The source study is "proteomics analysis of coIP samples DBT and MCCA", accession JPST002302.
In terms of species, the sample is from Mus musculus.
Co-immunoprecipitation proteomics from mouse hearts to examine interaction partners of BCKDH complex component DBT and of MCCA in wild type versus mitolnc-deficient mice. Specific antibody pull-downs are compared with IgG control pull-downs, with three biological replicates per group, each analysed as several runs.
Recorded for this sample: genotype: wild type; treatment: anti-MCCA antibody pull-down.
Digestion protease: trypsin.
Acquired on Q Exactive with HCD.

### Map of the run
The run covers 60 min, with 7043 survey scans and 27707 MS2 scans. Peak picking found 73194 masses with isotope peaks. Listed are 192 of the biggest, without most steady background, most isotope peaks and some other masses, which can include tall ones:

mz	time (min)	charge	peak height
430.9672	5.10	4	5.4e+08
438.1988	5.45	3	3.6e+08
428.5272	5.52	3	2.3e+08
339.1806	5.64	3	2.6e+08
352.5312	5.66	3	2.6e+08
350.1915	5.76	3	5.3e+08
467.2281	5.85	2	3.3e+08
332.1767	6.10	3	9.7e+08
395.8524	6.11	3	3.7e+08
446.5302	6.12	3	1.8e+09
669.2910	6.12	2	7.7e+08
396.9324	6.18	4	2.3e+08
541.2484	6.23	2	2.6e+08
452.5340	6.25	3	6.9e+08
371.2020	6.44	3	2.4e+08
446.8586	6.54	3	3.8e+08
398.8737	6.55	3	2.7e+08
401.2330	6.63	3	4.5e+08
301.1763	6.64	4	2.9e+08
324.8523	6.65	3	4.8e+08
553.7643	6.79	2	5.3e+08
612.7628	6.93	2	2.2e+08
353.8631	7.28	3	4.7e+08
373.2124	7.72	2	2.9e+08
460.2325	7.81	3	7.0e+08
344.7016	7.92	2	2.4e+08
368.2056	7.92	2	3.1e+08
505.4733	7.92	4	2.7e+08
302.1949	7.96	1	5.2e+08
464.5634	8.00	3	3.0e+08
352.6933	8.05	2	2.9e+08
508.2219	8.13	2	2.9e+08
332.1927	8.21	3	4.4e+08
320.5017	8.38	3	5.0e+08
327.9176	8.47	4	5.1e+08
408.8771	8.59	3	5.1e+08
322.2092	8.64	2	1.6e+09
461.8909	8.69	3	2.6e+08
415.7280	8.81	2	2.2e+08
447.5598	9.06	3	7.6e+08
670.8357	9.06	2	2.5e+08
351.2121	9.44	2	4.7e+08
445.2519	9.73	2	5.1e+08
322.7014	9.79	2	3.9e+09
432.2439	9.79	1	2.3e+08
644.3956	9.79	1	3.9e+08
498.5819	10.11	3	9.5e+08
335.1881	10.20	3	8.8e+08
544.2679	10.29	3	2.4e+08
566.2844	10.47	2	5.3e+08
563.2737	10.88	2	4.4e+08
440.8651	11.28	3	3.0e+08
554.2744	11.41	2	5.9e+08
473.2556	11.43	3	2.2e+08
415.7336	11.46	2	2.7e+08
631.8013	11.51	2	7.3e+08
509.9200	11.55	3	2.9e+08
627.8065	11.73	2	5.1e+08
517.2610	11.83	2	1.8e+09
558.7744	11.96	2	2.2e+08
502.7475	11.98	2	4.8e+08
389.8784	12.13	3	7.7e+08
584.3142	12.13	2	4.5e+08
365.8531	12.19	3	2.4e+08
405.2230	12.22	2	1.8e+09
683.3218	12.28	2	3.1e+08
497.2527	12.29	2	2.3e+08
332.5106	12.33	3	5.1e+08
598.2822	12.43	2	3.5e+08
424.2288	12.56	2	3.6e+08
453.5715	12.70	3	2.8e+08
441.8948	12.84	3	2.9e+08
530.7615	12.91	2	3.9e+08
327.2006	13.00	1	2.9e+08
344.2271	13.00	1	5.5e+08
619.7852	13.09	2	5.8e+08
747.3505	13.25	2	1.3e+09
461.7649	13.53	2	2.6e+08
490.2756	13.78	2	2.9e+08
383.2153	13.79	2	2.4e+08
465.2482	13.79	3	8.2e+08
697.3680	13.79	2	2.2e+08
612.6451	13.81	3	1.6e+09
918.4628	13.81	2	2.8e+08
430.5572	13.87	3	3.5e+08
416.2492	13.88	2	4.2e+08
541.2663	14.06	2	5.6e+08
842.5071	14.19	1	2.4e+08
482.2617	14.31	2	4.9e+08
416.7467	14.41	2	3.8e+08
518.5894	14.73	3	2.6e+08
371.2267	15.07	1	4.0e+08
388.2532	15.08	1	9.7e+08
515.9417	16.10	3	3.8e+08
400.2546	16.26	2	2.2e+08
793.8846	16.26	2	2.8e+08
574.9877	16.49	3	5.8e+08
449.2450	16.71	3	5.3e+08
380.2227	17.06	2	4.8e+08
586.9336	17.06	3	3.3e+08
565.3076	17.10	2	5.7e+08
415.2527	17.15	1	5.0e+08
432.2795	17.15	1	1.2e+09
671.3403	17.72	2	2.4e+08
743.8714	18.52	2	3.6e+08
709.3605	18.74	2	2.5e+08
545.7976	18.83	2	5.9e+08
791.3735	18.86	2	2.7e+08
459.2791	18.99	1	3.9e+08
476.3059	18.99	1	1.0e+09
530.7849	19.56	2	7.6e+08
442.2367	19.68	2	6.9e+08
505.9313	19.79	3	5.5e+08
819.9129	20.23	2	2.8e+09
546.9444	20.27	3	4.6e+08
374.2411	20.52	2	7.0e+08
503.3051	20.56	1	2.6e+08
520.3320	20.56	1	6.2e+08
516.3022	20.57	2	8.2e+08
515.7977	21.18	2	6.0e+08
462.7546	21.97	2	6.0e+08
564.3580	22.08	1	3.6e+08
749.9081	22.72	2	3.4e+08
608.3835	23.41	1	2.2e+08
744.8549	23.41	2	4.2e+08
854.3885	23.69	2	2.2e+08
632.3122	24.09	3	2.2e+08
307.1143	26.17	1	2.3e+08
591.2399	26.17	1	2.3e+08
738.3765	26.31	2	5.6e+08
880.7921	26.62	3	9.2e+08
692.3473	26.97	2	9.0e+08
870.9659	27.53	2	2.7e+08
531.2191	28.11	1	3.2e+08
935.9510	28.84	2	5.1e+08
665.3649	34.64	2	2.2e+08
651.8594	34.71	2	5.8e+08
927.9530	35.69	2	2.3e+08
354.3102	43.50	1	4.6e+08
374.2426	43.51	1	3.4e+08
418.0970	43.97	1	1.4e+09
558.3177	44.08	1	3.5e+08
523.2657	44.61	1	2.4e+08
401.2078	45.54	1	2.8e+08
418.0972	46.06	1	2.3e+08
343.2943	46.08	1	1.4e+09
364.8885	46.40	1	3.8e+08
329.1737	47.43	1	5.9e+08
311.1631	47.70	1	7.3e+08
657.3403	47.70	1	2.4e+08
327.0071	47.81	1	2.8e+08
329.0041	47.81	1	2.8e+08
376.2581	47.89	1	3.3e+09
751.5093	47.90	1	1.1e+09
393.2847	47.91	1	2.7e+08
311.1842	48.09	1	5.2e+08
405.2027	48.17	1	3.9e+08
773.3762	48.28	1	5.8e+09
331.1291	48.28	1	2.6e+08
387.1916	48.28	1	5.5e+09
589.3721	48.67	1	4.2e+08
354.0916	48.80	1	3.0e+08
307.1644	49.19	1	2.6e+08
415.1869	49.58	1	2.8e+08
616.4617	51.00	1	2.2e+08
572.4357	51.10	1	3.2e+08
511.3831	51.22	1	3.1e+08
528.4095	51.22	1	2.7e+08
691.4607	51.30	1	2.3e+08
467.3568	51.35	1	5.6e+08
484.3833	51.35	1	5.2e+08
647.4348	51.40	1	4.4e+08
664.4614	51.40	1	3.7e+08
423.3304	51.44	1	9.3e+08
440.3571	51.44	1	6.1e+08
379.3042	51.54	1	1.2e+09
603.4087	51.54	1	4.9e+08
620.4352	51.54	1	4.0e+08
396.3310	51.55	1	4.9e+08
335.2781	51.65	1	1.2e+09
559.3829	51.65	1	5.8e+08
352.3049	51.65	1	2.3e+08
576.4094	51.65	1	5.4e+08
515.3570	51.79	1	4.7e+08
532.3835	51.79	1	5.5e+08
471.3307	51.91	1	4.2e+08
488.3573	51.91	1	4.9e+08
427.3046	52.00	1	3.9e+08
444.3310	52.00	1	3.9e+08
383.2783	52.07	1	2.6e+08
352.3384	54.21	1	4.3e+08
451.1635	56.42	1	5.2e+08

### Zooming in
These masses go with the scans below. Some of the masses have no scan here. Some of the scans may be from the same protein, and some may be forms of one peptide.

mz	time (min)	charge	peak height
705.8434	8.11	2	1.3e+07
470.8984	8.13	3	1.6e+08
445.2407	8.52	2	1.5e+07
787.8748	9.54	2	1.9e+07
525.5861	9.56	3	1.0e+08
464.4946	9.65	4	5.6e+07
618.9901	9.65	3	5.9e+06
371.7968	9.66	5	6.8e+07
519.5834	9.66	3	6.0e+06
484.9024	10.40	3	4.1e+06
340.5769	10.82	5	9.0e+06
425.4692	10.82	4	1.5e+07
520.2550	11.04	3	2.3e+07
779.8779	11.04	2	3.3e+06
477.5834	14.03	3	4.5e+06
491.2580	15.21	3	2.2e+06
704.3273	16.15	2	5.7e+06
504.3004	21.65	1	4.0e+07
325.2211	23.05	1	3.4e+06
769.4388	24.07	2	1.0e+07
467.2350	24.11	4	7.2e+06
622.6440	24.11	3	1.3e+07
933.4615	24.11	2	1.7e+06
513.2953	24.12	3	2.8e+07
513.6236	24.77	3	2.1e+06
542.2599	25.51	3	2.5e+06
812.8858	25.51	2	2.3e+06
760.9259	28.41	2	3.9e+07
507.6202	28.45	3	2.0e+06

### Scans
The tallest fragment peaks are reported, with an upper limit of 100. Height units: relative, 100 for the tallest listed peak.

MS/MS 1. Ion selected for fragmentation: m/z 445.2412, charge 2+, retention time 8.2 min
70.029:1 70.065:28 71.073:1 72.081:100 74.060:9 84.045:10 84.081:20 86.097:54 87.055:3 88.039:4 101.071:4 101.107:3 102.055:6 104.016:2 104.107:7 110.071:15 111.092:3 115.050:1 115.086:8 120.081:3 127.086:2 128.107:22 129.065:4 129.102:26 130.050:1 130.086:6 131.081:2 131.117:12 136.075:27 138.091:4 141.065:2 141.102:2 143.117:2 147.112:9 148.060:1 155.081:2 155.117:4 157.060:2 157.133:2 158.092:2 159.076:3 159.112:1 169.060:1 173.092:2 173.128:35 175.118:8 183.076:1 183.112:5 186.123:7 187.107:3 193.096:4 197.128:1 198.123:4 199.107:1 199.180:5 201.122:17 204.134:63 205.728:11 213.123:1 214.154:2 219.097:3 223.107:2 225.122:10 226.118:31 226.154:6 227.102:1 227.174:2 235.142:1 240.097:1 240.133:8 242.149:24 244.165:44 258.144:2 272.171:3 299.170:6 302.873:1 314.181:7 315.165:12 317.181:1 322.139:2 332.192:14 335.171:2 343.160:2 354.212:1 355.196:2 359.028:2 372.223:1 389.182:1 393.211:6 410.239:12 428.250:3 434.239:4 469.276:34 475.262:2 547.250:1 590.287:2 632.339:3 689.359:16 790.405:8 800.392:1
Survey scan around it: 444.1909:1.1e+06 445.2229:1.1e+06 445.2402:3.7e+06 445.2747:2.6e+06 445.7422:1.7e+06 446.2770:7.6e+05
Top candidate: VTGYPQPK
ID confidence: very high
Source protein: Titin (Ttn, A2ASS6)
Fragment matches: Imm-V = 72.081, y2 = 244.165, a2 = 173.128, y4 = 469.276, Imm-P = 70.065, Imm-Y = 136.075, y1-H2O = 129.102, Imm-K-NH3 = 84.081, b2 = 201.122, y6 = 689.359, Imm-Q-NH3 = 84.045, y1 = 147.112, Imm-T = 74.060, b3-H2O = 240.133, y7 = 790.405, y2-H2O = 226.154, y1-NH3 = 130.086, b2-H2O = 183.112, Imm-Q = 101.071, Imm-K = 101.107, y5 = 632.339, internal TGY = 322.139, b3 = 258.144, y3-NH3 = 355.196, y3 = 372.223, y4^2 = 235.142, y3-H2O = 354.212, internal YPQ = 389.182

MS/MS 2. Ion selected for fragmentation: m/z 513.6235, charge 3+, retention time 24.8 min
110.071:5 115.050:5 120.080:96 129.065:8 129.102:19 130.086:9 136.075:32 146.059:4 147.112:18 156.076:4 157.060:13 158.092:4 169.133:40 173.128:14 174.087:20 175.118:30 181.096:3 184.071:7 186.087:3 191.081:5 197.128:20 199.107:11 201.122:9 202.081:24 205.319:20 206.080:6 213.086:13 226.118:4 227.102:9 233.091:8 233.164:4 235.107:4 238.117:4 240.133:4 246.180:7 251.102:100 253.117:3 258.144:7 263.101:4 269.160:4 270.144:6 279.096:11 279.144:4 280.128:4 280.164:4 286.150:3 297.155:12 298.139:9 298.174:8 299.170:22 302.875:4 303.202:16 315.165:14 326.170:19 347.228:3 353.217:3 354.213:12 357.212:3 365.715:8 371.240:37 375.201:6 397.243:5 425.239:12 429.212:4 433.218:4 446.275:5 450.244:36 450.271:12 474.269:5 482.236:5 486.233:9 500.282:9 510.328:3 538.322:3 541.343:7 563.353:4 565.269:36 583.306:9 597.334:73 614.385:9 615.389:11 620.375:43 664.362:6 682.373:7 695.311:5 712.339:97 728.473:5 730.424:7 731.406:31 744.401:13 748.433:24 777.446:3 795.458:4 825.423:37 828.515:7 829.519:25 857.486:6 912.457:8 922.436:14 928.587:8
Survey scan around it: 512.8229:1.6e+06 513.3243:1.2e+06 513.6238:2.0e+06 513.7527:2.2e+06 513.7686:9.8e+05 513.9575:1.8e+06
Top candidate: Q(+0.98)KPDIVLFPEPVR
ID confidence: high
Source protein: Titin (Ttn, A2ASS6)
Fragment matches: Imm-F = 120.080, y5 = 597.334, y3 = 371.240, y1 = 175.118, y5^2 = 299.170, internal PDI = 326.170, y6 = 744.401, internal PDIV = 425.239, y3-NH3 = 354.213, b4-NH3^2 = 227.102, y4 = 500.282, b5 = 583.306, b2 = 258.144, b6 = 682.373, b6-H2O = 664.362, y7 = 857.486, b7 = 795.458, y1-NH3 = 158.092, b2-H2O = 240.133, b7-H2O = 777.446, internal PDIVL = 538.322

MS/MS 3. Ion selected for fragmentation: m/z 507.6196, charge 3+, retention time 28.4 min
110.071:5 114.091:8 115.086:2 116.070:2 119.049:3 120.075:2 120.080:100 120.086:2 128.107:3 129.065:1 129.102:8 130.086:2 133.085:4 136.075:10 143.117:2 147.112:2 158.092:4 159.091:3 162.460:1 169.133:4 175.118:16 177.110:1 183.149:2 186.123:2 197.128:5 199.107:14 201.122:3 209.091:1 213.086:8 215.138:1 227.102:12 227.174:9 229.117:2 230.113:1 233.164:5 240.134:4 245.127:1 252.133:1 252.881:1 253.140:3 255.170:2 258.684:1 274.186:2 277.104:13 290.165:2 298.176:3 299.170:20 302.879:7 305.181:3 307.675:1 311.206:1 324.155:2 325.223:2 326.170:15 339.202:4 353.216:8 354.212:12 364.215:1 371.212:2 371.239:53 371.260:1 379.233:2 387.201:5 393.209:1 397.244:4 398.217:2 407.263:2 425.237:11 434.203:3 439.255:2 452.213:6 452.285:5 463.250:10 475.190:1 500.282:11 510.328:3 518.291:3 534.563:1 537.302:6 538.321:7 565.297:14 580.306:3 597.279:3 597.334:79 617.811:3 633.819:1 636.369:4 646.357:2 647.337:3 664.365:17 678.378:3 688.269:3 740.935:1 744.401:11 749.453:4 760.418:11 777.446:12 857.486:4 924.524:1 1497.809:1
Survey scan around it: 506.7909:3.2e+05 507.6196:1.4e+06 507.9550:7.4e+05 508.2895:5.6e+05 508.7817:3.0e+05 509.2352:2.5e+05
Relative to scan 2, the neutral mass is about 18.01 Da lighter. Recurring here: scan 2's y1, y3, y4, y5, y5^2, y6 and y7. Shifted by that mass: that scan's b2 to 240.134, b5 to 565.297, b6 to 664.365, b7 to 777.446.
Top candidate: (-17.03)-QKPDIVLFPEPVR
ID confidence: very high
Source protein: Titin (Ttn, A2ASS6)
Fragment matches: Imm-F = 120.080, y5 = 597.334, y3 = 371.239, y5^2 = 299.170, b6 = 664.365, y1 = 175.118, internal PDI = 326.170, b5 = 565.297, internal PE-CO = 199.107, b7 = 777.446, internal PE = 227.102, y3-NH3 = 354.212, y4 = 500.282, b7-NH3 = 760.418, internal PDIV = 425.237, y6 = 744.401, internal PD = 213.086, internal PDIVL = 538.321, a5 = 537.302, b4 = 452.213, internal PV = 197.128, b2 = 240.134, a7 = 749.453, internal PV-CO = 169.133, y7 = 857.486, y1-NH3 = 158.092, a6 = 636.369, y5-NH3 = 580.306, b6-NH3 = 647.337, b4-H2O = 434.203, internal DI-CO = 201.122, b6-H2O = 646.357, y3^2 = 186.123, internal DI = 229.117, y5-H2O^2 = 290.165, y2 = 274.186, internal PEP = 324.155, internal FP = 245.127, b8 = 924.524, internal PE-H2O = 209.091

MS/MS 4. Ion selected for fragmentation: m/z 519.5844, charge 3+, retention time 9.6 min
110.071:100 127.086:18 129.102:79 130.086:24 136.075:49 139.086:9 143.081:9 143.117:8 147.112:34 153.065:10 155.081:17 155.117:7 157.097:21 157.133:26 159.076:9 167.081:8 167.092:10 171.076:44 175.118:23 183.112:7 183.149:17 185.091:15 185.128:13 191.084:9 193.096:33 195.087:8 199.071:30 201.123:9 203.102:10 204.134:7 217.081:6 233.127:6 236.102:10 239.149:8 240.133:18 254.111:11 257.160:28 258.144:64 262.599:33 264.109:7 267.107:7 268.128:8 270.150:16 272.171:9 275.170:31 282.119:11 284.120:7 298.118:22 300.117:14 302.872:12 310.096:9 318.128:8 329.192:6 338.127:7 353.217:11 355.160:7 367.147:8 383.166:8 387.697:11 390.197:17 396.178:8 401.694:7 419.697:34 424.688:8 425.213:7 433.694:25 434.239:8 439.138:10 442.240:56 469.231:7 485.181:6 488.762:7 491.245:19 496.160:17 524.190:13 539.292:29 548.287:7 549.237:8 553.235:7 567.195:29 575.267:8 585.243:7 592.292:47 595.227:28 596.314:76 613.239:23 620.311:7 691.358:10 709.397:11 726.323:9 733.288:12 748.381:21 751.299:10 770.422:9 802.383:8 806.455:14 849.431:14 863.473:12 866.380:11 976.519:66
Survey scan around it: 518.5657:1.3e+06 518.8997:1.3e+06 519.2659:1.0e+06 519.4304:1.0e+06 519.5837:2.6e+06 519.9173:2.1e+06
Top candidate: not identified

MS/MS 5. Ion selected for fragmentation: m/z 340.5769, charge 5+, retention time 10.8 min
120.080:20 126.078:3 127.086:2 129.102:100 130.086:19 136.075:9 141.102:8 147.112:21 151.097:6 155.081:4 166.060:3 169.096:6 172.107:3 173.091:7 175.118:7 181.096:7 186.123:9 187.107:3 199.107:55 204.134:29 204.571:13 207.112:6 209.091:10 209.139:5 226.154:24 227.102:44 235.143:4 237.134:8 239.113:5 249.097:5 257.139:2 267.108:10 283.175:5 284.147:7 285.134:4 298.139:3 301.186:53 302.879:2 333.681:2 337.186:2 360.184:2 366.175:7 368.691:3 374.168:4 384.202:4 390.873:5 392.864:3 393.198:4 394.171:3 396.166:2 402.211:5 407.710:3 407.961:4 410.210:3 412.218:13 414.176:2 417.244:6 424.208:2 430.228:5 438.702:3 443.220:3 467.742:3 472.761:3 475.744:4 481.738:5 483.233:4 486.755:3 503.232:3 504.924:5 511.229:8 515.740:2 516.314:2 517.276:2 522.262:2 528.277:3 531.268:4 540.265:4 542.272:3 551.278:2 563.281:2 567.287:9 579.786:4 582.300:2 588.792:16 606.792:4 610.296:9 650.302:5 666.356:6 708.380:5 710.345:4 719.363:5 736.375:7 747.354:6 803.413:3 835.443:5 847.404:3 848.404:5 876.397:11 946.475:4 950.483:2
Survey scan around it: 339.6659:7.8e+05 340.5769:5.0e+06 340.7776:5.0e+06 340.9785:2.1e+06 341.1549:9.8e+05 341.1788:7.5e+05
Top candidate: APEPKPEFHVHEPGK
ID confidence: very high
Source protein: Titin (Ttn, A2ASS6)
Fragment matches: y1-H2O = 129.102, y3 = 301.186, y2 = 204.134, y1 = 147.112, Imm-F = 120.080, y1-NH3 = 130.086, y10^2 = 588.792, y4-H2O = 412.218, y5 = 567.287, internal PEFHV = 610.296, y2-H2O = 186.123, a2 = 141.102, internal PEFH = 511.229, y5^2 = 284.147, internal PKPEFH = 736.375, internal VHE = 366.175, b2 = 169.096, y3^2 = 151.097, y6 = 666.356, internal PEFHVH = 747.354, y3-H2O = 283.175, y7^2 = 402.211, y4 = 430.228, y10-H2O^2 = 579.786, internal PEF = 374.168, y9^2 = 540.265, internal FHV = 384.202, y8^2 = 475.744, y2-NH3 = 187.107, y7 = 803.413, internal HVHE = 503.232, b3 = 298.139, y10^3 = 392.864, internal EFH = 414.176, y8 = 950.483, y6^2 = 333.681, internal EFH-H2O = 396.166

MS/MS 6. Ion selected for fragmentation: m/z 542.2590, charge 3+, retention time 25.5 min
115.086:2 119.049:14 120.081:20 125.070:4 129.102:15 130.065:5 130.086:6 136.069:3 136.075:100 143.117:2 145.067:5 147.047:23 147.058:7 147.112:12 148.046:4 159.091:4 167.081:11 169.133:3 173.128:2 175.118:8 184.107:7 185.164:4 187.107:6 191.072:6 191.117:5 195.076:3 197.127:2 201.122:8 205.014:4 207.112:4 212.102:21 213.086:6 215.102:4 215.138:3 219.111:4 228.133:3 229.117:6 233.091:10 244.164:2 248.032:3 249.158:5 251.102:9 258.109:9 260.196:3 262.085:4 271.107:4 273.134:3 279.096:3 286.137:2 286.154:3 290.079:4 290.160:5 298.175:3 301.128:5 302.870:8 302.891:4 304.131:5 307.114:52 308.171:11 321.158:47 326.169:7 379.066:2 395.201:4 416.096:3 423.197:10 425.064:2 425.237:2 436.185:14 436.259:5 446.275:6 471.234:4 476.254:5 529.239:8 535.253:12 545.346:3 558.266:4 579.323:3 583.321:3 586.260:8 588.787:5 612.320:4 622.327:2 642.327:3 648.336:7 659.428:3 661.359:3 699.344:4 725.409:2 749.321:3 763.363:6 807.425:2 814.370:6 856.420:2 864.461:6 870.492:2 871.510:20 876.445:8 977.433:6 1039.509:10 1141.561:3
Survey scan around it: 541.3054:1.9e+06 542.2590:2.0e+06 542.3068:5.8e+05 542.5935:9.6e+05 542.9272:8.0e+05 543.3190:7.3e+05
Top candidate: YDGIHYLDIVDC(+71.04)K
ID confidence: high
Source protein: Titin (Ttn, A2ASS6)
Fragment matches: Imm-Y = 136.075, y2 = 321.158, y1-H2O = 129.102, y3 = 436.185, y1 = 147.112, y4 = 535.253, internal GIH = 308.171, y8 = 1039.509, internal DGIH = 423.197, a2 = 251.102, internal HYLD = 529.239, b5 = 586.260, y7 = 876.445, y5 = 648.336, y1-NH3 = 130.086, b8 = 977.433, y6 = 763.363, y9^2 = 588.787, y2-NH3 = 304.131, internal GIHY = 471.234, a5 = 558.266, b2 = 279.096, b6 = 749.321, internal DGI = 286.137

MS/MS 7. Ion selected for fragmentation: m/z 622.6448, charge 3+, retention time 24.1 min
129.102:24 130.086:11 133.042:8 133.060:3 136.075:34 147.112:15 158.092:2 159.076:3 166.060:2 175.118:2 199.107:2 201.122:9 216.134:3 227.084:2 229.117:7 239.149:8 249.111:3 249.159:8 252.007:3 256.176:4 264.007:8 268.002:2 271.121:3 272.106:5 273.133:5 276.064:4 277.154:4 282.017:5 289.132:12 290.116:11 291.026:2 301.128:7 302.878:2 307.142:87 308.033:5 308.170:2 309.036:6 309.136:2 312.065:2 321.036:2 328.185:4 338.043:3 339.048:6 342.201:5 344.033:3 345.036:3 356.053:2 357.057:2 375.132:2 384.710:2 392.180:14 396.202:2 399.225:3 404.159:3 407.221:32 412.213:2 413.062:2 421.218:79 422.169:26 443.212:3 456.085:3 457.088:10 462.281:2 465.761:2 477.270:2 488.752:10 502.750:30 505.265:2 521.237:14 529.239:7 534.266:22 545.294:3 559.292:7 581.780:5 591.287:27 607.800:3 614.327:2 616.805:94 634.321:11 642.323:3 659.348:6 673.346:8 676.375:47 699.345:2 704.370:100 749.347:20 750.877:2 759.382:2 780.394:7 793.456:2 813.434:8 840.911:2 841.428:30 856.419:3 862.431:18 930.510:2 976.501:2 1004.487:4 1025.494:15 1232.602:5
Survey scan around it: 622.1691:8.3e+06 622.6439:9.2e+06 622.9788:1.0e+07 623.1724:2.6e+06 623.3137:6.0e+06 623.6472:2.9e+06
Top candidate: VRYDGIHYLDIVDC(+57.02)K
ID confidence: very high
Source protein: Titin (Ttn, A2ASS6)
Fragment matches: b6 = 704.370, b10^2 = 616.805, y2 = 307.142, b7^2 = 421.218, a6 = 676.375, Imm-Y = 136.075, b8^2 = 502.750, b7 = 841.428, b5 = 591.287, y3 = 422.169, y1-H2O = 129.102, b4 = 534.266, y6 = 749.347, y7 = 862.431, y1 = 147.112, y8 = 1025.494, y4 = 521.237, internal YLD = 392.180, y2-H2O = 289.132, y5 = 634.321, y2-NH3 = 290.116, y1-NH3 = 130.086, internal LD-CO = 201.122, a7 = 813.434, Imm-C(cam) = 133.042, b2-NH3 = 239.149, b11^2 = 673.346, internal YL-CO = 249.159, internal LD = 229.117, internal HYLD = 529.239, b13^2 = 780.394, b9^2 = 559.292, internal HY = 301.128, b10 = 1232.602, internal HY-CO = 273.133, y9^2 = 581.780, internal LDI = 342.201, internal DC(+57.02) = 276.064, internal DIV = 328.185, b8 = 1004.487, internal YL = 277.154, b2 = 256.176, b10-H2O^2 = 607.800, internal DIVD = 443.212, y3-H2O = 404.159, internal YLDI = 505.265, a8 = 976.501, internal GIH = 308.170, b7-H2O^2 = 412.213, internal VDC(+57.02) = 375.132

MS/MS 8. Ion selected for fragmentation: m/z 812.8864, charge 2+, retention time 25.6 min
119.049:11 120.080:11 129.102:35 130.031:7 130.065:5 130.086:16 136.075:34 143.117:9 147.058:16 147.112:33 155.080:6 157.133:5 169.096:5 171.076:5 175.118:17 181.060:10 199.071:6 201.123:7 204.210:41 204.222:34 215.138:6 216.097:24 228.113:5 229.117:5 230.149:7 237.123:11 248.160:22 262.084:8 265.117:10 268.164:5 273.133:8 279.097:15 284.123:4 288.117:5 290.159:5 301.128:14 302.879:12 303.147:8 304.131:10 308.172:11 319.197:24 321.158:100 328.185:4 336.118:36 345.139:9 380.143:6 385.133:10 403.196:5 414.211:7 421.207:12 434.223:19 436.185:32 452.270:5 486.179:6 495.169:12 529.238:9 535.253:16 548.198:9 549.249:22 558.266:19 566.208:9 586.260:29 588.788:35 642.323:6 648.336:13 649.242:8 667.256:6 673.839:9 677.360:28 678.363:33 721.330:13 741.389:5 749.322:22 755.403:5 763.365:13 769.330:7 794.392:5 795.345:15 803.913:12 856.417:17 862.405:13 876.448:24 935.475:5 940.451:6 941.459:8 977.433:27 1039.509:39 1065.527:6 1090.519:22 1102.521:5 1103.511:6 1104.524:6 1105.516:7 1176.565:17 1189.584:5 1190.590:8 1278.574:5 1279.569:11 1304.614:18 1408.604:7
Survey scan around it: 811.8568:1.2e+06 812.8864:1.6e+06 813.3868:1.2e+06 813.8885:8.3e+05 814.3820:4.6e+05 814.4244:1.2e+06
Same neutral mass as scan 6, in a different charge state and at about the same time. Shared peaks include scan 6's y2, y3, y4, y5, y6, y7, y8 and y9^2.
Top candidate: YDGIHYLDIVDC(+71.04)K
ID confidence: high
Source protein: Titin (Ttn, A2ASS6)
Fragment matches: y2 = 321.158, y8 = 1039.509, b3 = 336.118, y1-H2O = 129.102, y9^2 = 588.788, Imm-Y = 136.075, y1 = 147.112, y3 = 436.185, b5 = 586.260, b8 = 977.433, y7 = 876.448, b9 = 1090.519, b6 = 749.322, a5 = 558.266, b11 = 1304.614, y9 = 1176.565, y1-NH3 = 130.086, y4 = 535.253, b2 = 279.097, internal HY = 301.128, y6 = 763.365, a6 = 721.330, y5 = 648.336, b7 = 862.405, internal GIH = 308.172, y2-NH3 = 304.131, internal HYLD = 529.238, y11^2 = 673.839, internal HY-CO = 273.133, y2-H2O = 303.147, internal LD-CO = 201.123, internal IHY = 414.211, b10 = 1189.584, internal LD = 229.117, internal DIV = 328.185

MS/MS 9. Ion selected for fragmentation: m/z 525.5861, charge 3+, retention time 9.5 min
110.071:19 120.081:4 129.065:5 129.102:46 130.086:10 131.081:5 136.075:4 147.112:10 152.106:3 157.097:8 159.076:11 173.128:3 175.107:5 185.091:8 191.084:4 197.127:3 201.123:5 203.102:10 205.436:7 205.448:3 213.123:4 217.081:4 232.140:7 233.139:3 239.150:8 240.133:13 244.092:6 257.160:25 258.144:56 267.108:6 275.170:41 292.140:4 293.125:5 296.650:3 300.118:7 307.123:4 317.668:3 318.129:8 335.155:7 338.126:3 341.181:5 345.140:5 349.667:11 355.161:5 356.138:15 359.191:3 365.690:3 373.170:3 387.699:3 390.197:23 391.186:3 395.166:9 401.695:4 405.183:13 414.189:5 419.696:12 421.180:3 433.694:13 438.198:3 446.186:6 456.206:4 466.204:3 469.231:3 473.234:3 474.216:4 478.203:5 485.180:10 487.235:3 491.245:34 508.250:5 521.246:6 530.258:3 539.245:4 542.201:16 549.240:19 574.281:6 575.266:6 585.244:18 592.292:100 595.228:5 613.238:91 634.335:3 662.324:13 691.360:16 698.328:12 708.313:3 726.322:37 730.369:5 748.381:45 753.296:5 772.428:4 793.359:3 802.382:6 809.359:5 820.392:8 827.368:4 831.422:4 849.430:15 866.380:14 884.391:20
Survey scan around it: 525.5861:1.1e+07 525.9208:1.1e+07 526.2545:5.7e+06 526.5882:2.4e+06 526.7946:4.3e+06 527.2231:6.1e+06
Top candidate: M(+15.99)AHEGALTGVTTDQK
ID confidence: very high
Source protein: Titin (Ttn, A2ASS6)
Fragment matches: y5 = 592.292, b6 = 613.238, y2-NH3 = 258.144, y1-H2O = 129.102, y7 = 748.381, y2 = 275.170, b7 = 726.322, y4 = 491.245, y2-H2O = 257.160, y3 = 390.197, b9 = 884.391, Imm-H = 110.071, b6-CH4SO = 549.240, a6 = 585.244, y6 = 691.360, b5 = 542.201, y8 = 849.430, b3 = 356.138, b9-H2O = 866.380, b8-H2O^2 = 405.183, b9-H2O^2 = 433.694, b7-CH4SO = 662.324, a7 = 698.328, internal TG = 159.076, y1 = 147.112, b4 = 485.180, y1-NH3 = 130.086, internal TT = 203.102, internal AHEG = 395.166, b9-CH4SO = 820.392, internal GV = 157.097, internal TTD = 318.129, internal TT-H2O = 185.091, internal TTD-H2O = 300.118, y5-NH3 = 575.266, internal TTDQ = 446.186, internal DQ = 244.092, y5-H2O = 574.281, internal HE = 267.108, b5-CH4SO = 478.203, internal VT = 201.123, b8-H2O = 809.359, internal GA = 129.065, internal TT-CO = 175.107, internal TG-CO = 131.081, b8^2 = 414.189, y7-H2O = 730.369, internal TDQ = 345.140, b6-H2O = 595.228, y4-NH3 = 474.216, b3-CH4SO = 292.140, a2 = 191.084, b8 = 827.368, b6^2 = 307.123, internal TD = 217.081, y8-H2O = 831.422, y3-NH3 = 373.170, internal VT-CO = 173.128, b3-H2O = 338.126, y4-H2O = 473.234, b7-H2O = 708.313, b4-CH4SO = 421.180, internal TGVT = 359.191, y7-H2O^2 = 365.690, y5^2 = 296.650

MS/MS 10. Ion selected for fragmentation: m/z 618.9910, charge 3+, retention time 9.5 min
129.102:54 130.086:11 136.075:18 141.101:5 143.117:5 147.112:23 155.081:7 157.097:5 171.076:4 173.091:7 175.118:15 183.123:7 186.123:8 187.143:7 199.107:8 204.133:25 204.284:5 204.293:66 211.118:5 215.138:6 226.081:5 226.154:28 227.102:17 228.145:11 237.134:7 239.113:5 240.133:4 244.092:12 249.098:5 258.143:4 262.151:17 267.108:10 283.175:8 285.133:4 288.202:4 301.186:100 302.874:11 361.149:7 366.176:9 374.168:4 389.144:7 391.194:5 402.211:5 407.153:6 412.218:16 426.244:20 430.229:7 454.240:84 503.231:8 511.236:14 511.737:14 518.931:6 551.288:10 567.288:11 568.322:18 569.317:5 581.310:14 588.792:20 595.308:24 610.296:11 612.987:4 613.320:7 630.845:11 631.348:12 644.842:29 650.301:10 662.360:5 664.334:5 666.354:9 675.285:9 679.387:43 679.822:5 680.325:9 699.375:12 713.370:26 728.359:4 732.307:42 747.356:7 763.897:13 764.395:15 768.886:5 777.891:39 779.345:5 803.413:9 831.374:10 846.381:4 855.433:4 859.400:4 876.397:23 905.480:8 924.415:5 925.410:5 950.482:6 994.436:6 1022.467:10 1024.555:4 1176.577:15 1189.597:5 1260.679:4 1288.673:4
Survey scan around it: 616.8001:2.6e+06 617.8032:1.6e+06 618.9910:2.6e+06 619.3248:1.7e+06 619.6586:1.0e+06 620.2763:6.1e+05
Compared with scan 5, this peptide measures about 156.10 Da heavier. Shared peaks include that scan's y3, y4, y5, y6, y7, y7^2, y8 and y10^2. Shifted by that mass: scan 5's b3 to 454.240 (b4 here).
Top candidate: RAPEPKPEFHVHEPGK
ID confidence: very high
Source protein: Titin (Ttn, A2ASS6)
Fragment matches: y3 = 301.186, b4 = 454.240, y1-H2O = 129.102, b6 = 679.387, b13^2 = 777.891, b11^2 = 644.842, internal PK = 226.154, b12^2 = 713.370, y2 = 204.133, b10^2 = 595.308, y1 = 147.112, y10^2 = 588.792, a4 = 426.244, internal PE = 227.102, y4-H2O = 412.218, y10 = 1176.577, internal PEFHV = 610.296, y1-NH3 = 130.086, b2 = 228.145, y5 = 567.288, internal HE = 267.108, b5 = 551.288, internal VHE = 366.176, y7 = 803.413, y6 = 666.354, internal HVHE = 503.231, y2-H2O = 186.123, y3-H2O = 283.175, internal PE-CO = 199.107, b8 = 905.480, internal PEFHVH = 747.356, internal PG = 155.081, parent-NH3^3 = 613.320, internal HV = 237.134, y4 = 430.229, y8 = 950.482, b2-NH3 = 211.118, internal HE-H2O = 249.098, b6-NH3 = 662.360, y7^2 = 402.211, internal HE-CO = 239.113, b10 = 1189.597, b13-H2O^2 = 768.886, a11 = 1260.679, internal FH = 285.133, internal PEF = 374.168, parent-H2O^3 = 612.987, b11 = 1288.673

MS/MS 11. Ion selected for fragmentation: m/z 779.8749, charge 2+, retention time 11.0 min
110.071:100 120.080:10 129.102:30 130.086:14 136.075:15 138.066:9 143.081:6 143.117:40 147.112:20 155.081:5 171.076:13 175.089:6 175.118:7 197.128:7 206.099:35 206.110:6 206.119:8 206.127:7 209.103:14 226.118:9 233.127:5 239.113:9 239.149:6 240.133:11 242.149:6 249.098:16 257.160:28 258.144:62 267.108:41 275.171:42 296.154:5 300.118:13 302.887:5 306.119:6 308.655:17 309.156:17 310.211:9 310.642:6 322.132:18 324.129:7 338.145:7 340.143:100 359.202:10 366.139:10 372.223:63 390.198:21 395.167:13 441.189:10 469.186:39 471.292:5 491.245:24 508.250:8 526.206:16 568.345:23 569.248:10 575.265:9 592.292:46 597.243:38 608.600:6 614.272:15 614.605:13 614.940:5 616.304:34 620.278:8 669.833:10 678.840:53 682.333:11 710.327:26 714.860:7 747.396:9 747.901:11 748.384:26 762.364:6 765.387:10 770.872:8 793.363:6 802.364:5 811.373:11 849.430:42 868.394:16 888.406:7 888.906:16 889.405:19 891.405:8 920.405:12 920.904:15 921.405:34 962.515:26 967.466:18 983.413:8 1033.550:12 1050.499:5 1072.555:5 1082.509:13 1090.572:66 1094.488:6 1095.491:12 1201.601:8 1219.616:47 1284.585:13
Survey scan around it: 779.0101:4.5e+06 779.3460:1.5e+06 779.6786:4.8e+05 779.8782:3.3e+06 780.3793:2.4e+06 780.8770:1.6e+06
Compared with scan 9, this peptide measures about 16.00 Da lighter. Recurring here: scan 9's y1, y2, y3, y4, y5, y7 and y8. Moved by the same mass: scan 9's b3 to 340.143, b4 to 469.186, b5 to 526.206, b6 to 597.243, b7 to 710.327.
Top candidate: MAHEGALTGVTTDQK
ID confidence: very high
Source protein: Titin (Ttn, A2ASS6)
Fragment matches: Imm-H = 110.071, b3 = 340.143, y11 = 1090.572, y2-NH3 = 258.144, y13^2 = 678.840, y12 = 1219.616, y5 = 592.292, y2 = 275.171, y8 = 849.430, internal HE = 267.108, b4 = 469.186, b6 = 597.243, y1-H2O = 129.102, y2-H2O = 257.160, y7 = 748.384, b7 = 710.327, y9 = 962.515, y4 = 491.245, y3 = 390.198, y1 = 147.112, b3-H2O = 322.132, b10 = 967.466, b9 = 868.394, internal HE-H2O = 249.098, b5 = 526.206, y1-NH3 = 130.086, internal AH = 209.103, internal AHEG = 395.167, b13 = 1284.585, y10 = 1033.550, b8 = 811.373, a7 = 682.333, y13-H2O^2 = 669.833, a6 = 569.248, a4 = 441.189, y5-NH3 = 575.265, internal HE-CO = 239.113, parent-H2O^2 = 770.872, y12-H2O = 1201.601, internal HEG = 324.129, internal AHE = 338.145, internal GAL = 242.149, a2 = 175.089, internal HEG-H2O = 306.119, b8-H2O = 793.363, b11-H2O = 1050.499, y11-H2O = 1072.555

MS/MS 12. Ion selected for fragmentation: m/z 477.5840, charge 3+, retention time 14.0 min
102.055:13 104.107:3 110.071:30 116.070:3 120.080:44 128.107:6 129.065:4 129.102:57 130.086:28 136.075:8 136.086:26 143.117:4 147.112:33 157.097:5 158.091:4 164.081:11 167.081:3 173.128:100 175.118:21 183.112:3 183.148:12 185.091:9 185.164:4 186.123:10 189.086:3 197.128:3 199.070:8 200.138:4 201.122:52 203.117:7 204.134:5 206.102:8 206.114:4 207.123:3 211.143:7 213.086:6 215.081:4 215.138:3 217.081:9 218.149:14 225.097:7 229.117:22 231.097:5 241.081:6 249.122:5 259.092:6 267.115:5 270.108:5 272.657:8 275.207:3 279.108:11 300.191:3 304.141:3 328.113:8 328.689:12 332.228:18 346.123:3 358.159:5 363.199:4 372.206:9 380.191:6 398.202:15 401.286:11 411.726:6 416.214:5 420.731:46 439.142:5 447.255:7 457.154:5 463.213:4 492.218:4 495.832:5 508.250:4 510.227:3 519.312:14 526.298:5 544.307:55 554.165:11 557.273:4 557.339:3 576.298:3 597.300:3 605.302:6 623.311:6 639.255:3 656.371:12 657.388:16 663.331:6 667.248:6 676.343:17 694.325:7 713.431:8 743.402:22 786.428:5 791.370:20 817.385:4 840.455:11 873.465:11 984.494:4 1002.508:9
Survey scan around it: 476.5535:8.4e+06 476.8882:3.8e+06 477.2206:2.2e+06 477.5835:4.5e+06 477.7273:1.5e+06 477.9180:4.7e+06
Top candidate: SLVEESQ(+0.98)LPDGKK
ID confidence: very high
Source protein: Titin (Ttn, A2ASS6)
Fragment matches: a2 = 173.128, y1-H2O = 129.102, y5 = 544.307, b2 = 201.122, y1 = 147.112, y1-NH3 = 130.086, y3 = 332.228, y6 = 657.388, internal PDGK = 398.202, Imm-E = 102.055, y8 = 873.465, y9 = 1002.508, internal EES-H2O = 328.113, y5^2 = 272.657, y4 = 447.255, y7 = 786.428, y5-H2O = 526.298, internal VEE = 358.159, internal PDG = 270.108, y10-H2O^2 = 557.273, b3 = 300.191, b2-H2O = 183.112, internal EES = 346.123, y2 = 275.207

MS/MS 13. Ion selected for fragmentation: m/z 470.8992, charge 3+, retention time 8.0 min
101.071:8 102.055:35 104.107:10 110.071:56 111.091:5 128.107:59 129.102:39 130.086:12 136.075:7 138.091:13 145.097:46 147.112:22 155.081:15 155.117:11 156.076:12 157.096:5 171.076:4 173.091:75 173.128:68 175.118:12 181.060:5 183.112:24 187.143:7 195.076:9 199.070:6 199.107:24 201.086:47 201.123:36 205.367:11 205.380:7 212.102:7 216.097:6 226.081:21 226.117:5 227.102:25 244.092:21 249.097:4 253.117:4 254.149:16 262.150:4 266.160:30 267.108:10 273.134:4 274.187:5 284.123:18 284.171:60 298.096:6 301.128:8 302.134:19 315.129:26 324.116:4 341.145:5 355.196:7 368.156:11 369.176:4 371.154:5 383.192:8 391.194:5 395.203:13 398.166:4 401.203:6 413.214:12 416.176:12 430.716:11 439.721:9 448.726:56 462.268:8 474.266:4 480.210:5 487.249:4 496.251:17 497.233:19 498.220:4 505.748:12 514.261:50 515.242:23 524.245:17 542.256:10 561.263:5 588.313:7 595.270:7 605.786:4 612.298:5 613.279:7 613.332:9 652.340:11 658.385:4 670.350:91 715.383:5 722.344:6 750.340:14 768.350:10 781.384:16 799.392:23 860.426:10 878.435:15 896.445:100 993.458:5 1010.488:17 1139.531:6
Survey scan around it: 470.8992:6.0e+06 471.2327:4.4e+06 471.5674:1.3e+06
Top candidate: VTAENPEGVTEHK
ID confidence: very high
Source protein: Titin (Ttn, A2ASS6)
Fragment matches: y8 = 896.445, y6 = 670.350, internal TA = 173.091, a2 = 173.128, y2 = 284.171, y8^2 = 448.726, Imm-H = 110.071, y4 = 514.261, internal AE = 201.086, internal TA-CO = 145.097, y1-H2O = 129.102, b2 = 201.123, Imm-E = 102.055, y2-H2O = 266.160, internal AEN = 315.129, internal PE = 227.102, b2-H2O = 183.112, internal PE-CO = 199.107, b5 = 515.242, y7 = 799.392, y1 = 147.112, internal EN-H2O = 226.081, internal EN = 244.092, b5-H2O = 497.233, internal TAE = 302.134, internal PEG = 284.123, y9 = 1010.488, y4-H2O = 496.251, b3-H2O = 254.149, y7-H2O = 781.384, y8-H2O = 878.435, internal TA-H2O = 155.081, y3-H2O = 395.203, y9^2 = 505.748, y1-NH3 = 130.086, y3 = 413.214, internal TAEN = 416.176, internal TEH = 368.156, y6-H2O = 652.340, internal EH = 267.108, y5 = 613.332, y8-H2O^2 = 439.721, b4-H2O = 383.192, internal PEGVTE = 613.279, internal NP = 212.102, b6-NH3 = 595.270, internal EN-CO = 216.097, b4 = 401.203, y10 = 1139.531, y10-H2O^2 = 561.263, y7-H2O^2 = 391.194, internal ENP = 341.145, y9-NH3 = 993.458, b6 = 612.298, internal GV = 157.096, b5-NH3 = 498.220, internal NPEG = 398.166, internal EH-H2O = 249.097, y11^2 = 605.786, a5 = 487.249

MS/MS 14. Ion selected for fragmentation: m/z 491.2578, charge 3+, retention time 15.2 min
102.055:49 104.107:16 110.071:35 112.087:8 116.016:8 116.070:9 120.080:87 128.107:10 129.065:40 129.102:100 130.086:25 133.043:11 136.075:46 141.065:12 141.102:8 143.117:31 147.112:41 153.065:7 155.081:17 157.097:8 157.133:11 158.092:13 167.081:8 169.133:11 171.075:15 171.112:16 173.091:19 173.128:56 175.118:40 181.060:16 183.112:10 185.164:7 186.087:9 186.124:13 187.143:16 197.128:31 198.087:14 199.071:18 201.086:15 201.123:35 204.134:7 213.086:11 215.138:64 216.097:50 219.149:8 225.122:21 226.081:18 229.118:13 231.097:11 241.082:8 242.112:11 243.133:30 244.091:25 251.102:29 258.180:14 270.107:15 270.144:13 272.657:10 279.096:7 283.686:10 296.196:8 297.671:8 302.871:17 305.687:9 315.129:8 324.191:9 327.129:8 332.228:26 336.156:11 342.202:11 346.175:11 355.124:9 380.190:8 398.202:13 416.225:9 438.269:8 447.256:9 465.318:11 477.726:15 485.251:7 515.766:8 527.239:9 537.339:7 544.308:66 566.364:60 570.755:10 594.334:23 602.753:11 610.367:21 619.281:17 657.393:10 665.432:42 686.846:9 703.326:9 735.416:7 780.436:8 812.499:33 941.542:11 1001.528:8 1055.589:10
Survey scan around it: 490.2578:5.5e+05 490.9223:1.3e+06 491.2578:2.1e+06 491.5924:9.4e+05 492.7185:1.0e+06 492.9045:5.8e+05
Compared with scan 12, the neutral mass is about 41.02 Da heavier. The peaks in common include that scan's y1, y3, y4, y5, y5^2 and y6.
Top candidate: (+42.01)-SLVEESQLPDGKK
ID confidence: moderate
Source protein: Titin (Ttn, A2ASS6), if the peptide is right
Fragment matches: y1-H2O = 129.102, y5 = 544.308, a2 = 215.138, a1 = 102.055, y1 = 147.112, b2 = 243.133, y3 = 332.228, y1-NH3 = 130.086, b2-H2O = 225.122, internal PDG = 270.107, y2-NH3 = 258.180, internal PDGK = 398.202, b3 = 342.202, y5^2 = 272.657, y6 = 657.393, b3-H2O = 324.191, y4 = 447.256, y9 = 1001.528, parent-H2O^3 = 485.251

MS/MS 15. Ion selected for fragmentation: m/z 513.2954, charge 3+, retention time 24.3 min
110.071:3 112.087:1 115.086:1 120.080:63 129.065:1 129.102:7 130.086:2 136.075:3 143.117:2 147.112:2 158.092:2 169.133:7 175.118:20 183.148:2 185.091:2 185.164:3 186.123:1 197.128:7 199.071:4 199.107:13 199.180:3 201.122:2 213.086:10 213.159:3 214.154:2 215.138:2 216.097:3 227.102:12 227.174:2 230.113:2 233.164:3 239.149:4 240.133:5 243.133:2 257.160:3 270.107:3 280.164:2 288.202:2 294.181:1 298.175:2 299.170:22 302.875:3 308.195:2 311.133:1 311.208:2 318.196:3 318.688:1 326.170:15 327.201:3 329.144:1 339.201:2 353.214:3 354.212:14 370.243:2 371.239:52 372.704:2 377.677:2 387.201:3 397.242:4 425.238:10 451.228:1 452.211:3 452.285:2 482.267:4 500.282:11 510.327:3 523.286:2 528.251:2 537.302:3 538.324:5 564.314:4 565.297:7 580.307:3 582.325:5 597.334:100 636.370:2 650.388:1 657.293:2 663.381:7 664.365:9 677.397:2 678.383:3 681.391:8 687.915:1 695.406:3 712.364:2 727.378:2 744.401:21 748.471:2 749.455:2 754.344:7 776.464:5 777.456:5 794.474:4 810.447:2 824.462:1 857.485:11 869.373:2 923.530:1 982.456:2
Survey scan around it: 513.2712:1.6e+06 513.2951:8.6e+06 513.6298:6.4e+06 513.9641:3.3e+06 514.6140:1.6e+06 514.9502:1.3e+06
Compared with scan 2, this peptide measures about 0.98 Da lighter. Recurring here: scan 2's y1, y3, y4, y5, y5^2, y6 and y7. Shifted by that mass: that scan's b2 to 257.160, b5 to 582.325, b6 to 681.391, b7 to 794.474.
Top candidate: QKPDIVLFPEPVR
ID confidence: very high
Source protein: Titin (Ttn, A2ASS6)
Fragment matches: y5 = 597.334, b2-H2O^2 = 120.080, y3 = 371.239, y5^2 = 299.170, y6 = 744.401, y1 = 175.118, internal PDI = 326.170, b3 = 354.212, internal PE-CO = 199.107, internal PE = 227.102, y4 = 500.282, y7 = 857.485, internal PD = 213.086, internal PDIV = 425.238, b6-NH3 = 664.365, b6 = 681.391, internal PV = 197.128, internal PV-CO = 169.133, b6-H2O = 663.381, b5-NH3 = 565.297, b2-NH3 = 240.133, internal PDIVL = 538.324, b7-H2O = 776.464, b5 = 582.325, b7 = 794.474, b2-H2O = 239.149, b5-H2O = 564.314, y4-H2O = 482.267, y5-NH3 = 580.307, b2 = 257.160, internal IV-CO = 185.164, b4-NH3 = 452.211, internal IV = 213.159, y1-NH3 = 158.092, y6^2 = 372.704, internal PD-CO = 185.091, y6-NH3 = 727.378, Imm-R-NH3 = 112.087, b8-H2O = 923.530, b4-H2O = 451.228, y3^2 = 186.123

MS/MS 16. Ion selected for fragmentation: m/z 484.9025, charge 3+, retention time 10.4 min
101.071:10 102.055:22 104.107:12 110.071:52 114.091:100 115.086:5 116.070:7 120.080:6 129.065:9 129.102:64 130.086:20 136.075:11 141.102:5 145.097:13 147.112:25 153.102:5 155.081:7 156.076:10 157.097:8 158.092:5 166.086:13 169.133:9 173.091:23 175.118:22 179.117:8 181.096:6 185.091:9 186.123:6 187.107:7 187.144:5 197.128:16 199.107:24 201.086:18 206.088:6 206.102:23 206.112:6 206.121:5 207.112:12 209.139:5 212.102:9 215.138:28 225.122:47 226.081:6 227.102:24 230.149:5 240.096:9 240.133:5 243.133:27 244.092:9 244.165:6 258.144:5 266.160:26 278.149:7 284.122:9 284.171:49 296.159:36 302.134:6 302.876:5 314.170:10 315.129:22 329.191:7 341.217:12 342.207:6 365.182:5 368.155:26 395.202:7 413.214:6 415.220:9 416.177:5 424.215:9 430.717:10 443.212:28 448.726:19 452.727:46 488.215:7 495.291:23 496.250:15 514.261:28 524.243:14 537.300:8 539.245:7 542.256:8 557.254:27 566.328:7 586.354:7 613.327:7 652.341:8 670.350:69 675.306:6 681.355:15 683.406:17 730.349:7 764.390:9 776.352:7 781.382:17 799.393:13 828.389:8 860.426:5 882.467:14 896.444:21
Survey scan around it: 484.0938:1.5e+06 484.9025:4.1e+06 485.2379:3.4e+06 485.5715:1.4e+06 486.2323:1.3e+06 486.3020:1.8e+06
Against scan 13, the neutral mass is about 42.01 Da heavier. The peaks in common include that scan's y2, y3, y4, y5, y6, y7, y8 and y8^2. Shifted by that mass: scan 13's b2 to 243.133, b4 to 443.212, b5 to 557.254.
Top candidate: (+42.01)-VTAENPEGVTEHK
ID confidence: high
Source protein: Titin (Ttn, A2ASS6)
Fragment matches: a1 = 114.091, y6 = 670.350, y1-H2O = 129.102, Imm-H = 110.071, y2 = 284.171, b2-H2O = 225.122, b3-H2O = 296.159, b4 = 443.212, y4 = 514.261, a2 = 215.138, b2 = 243.133, b5 = 557.254, internal TEH = 368.155, y2-H2O = 266.160, y1 = 147.112, internal PE-CO = 199.107, internal PE = 227.102, internal TA = 173.091, internal AEN = 315.129, Imm-E = 102.055, y8 = 896.444, y1-NH3 = 130.086, y8^2 = 448.726, internal AE = 201.086, y7-H2O = 781.382, y4-H2O = 496.250, y7 = 799.393, internal TA-CO = 145.097, y3^2 = 207.112, b3 = 314.170, internal PEG = 284.122, a4 = 415.220, internal NP = 212.102, internal EN = 244.092, internal GV = 157.097, y6-H2O = 652.341, y3-H2O = 395.202, b5-H2O = 539.245, y5 = 613.327, internal TA-H2O = 155.081, y3 = 413.214, internal TAE = 302.134, internal EN-H2O = 226.081, internal GVT = 258.144, internal TAEN = 416.177, internal GVT-H2O = 240.133

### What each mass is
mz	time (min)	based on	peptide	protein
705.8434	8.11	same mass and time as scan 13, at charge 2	VTAENPEGVTEHK	Ttn
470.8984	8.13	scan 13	VTAENPEGVTEHK	Ttn
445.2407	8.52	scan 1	VTGYPQPK	Ttn
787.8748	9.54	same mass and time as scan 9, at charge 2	M(+15.99)AHEGALTGVTTDQK	Ttn
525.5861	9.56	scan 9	M(+15.99)AHEGALTGVTTDQK	Ttn
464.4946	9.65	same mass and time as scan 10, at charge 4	RAPEPKPEFHVHEPGK	Ttn
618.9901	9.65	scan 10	RAPEPKPEFHVHEPGK	Ttn
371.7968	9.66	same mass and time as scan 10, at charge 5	RAPEPKPEFHVHEPGK	Ttn
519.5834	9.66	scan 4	unknown	-
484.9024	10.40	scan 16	(+42.01)-VTAENPEGVTEHK	Ttn
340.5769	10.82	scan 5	APEPKPEFHVHEPGK	Ttn
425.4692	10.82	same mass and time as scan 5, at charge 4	APEPKPEFHVHEPGK	Ttn
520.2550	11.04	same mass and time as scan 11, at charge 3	MAHEGALTGVTTDQK	Ttn
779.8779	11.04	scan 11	MAHEGALTGVTTDQK	Ttn
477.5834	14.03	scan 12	SLVEESQ(+0.98)LPDGKK	Ttn
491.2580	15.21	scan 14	(+42.01)-SLVEESQLPDGKK (uncertain)	Ttn, if the peptide is right
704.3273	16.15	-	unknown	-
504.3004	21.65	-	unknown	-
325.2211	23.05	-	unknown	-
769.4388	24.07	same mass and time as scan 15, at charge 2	QKPDIVLFPEPVR	Ttn
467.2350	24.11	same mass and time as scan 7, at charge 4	VRYDGIHYLDIVDC(+57.02)K	Ttn
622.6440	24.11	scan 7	VRYDGIHYLDIVDC(+57.02)K	Ttn
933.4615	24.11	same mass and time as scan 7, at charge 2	VRYDGIHYLDIVDC(+57.02)K	Ttn
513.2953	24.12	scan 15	QKPDIVLFPEPVR	Ttn
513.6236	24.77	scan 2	Q(+0.98)KPDIVLFPEPVR	Ttn
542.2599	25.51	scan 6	YDGIHYLDIVDC(+71.04)K	Ttn
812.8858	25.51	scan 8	YDGIHYLDIVDC(+71.04)K	Ttn
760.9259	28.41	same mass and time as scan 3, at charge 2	(-17.03)-QKPDIVLFPEPVR	Ttn
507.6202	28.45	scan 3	(-17.03)-QKPDIVLFPEPVR	Ttn

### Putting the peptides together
- Scans 1, 2, 3, 5, 6, 7, 8, 9, 10, 11, 12, 13, 15 and 16: 9 peptides of Titin (Ttn, A2ASS6). These scans cover residues 1805-1817, 1828-1842, 1845-1857, 1870-1877, 1895-1909, 1918-1930 and 1947-1962 of its 35213 residues. Scan 14 may belong here too.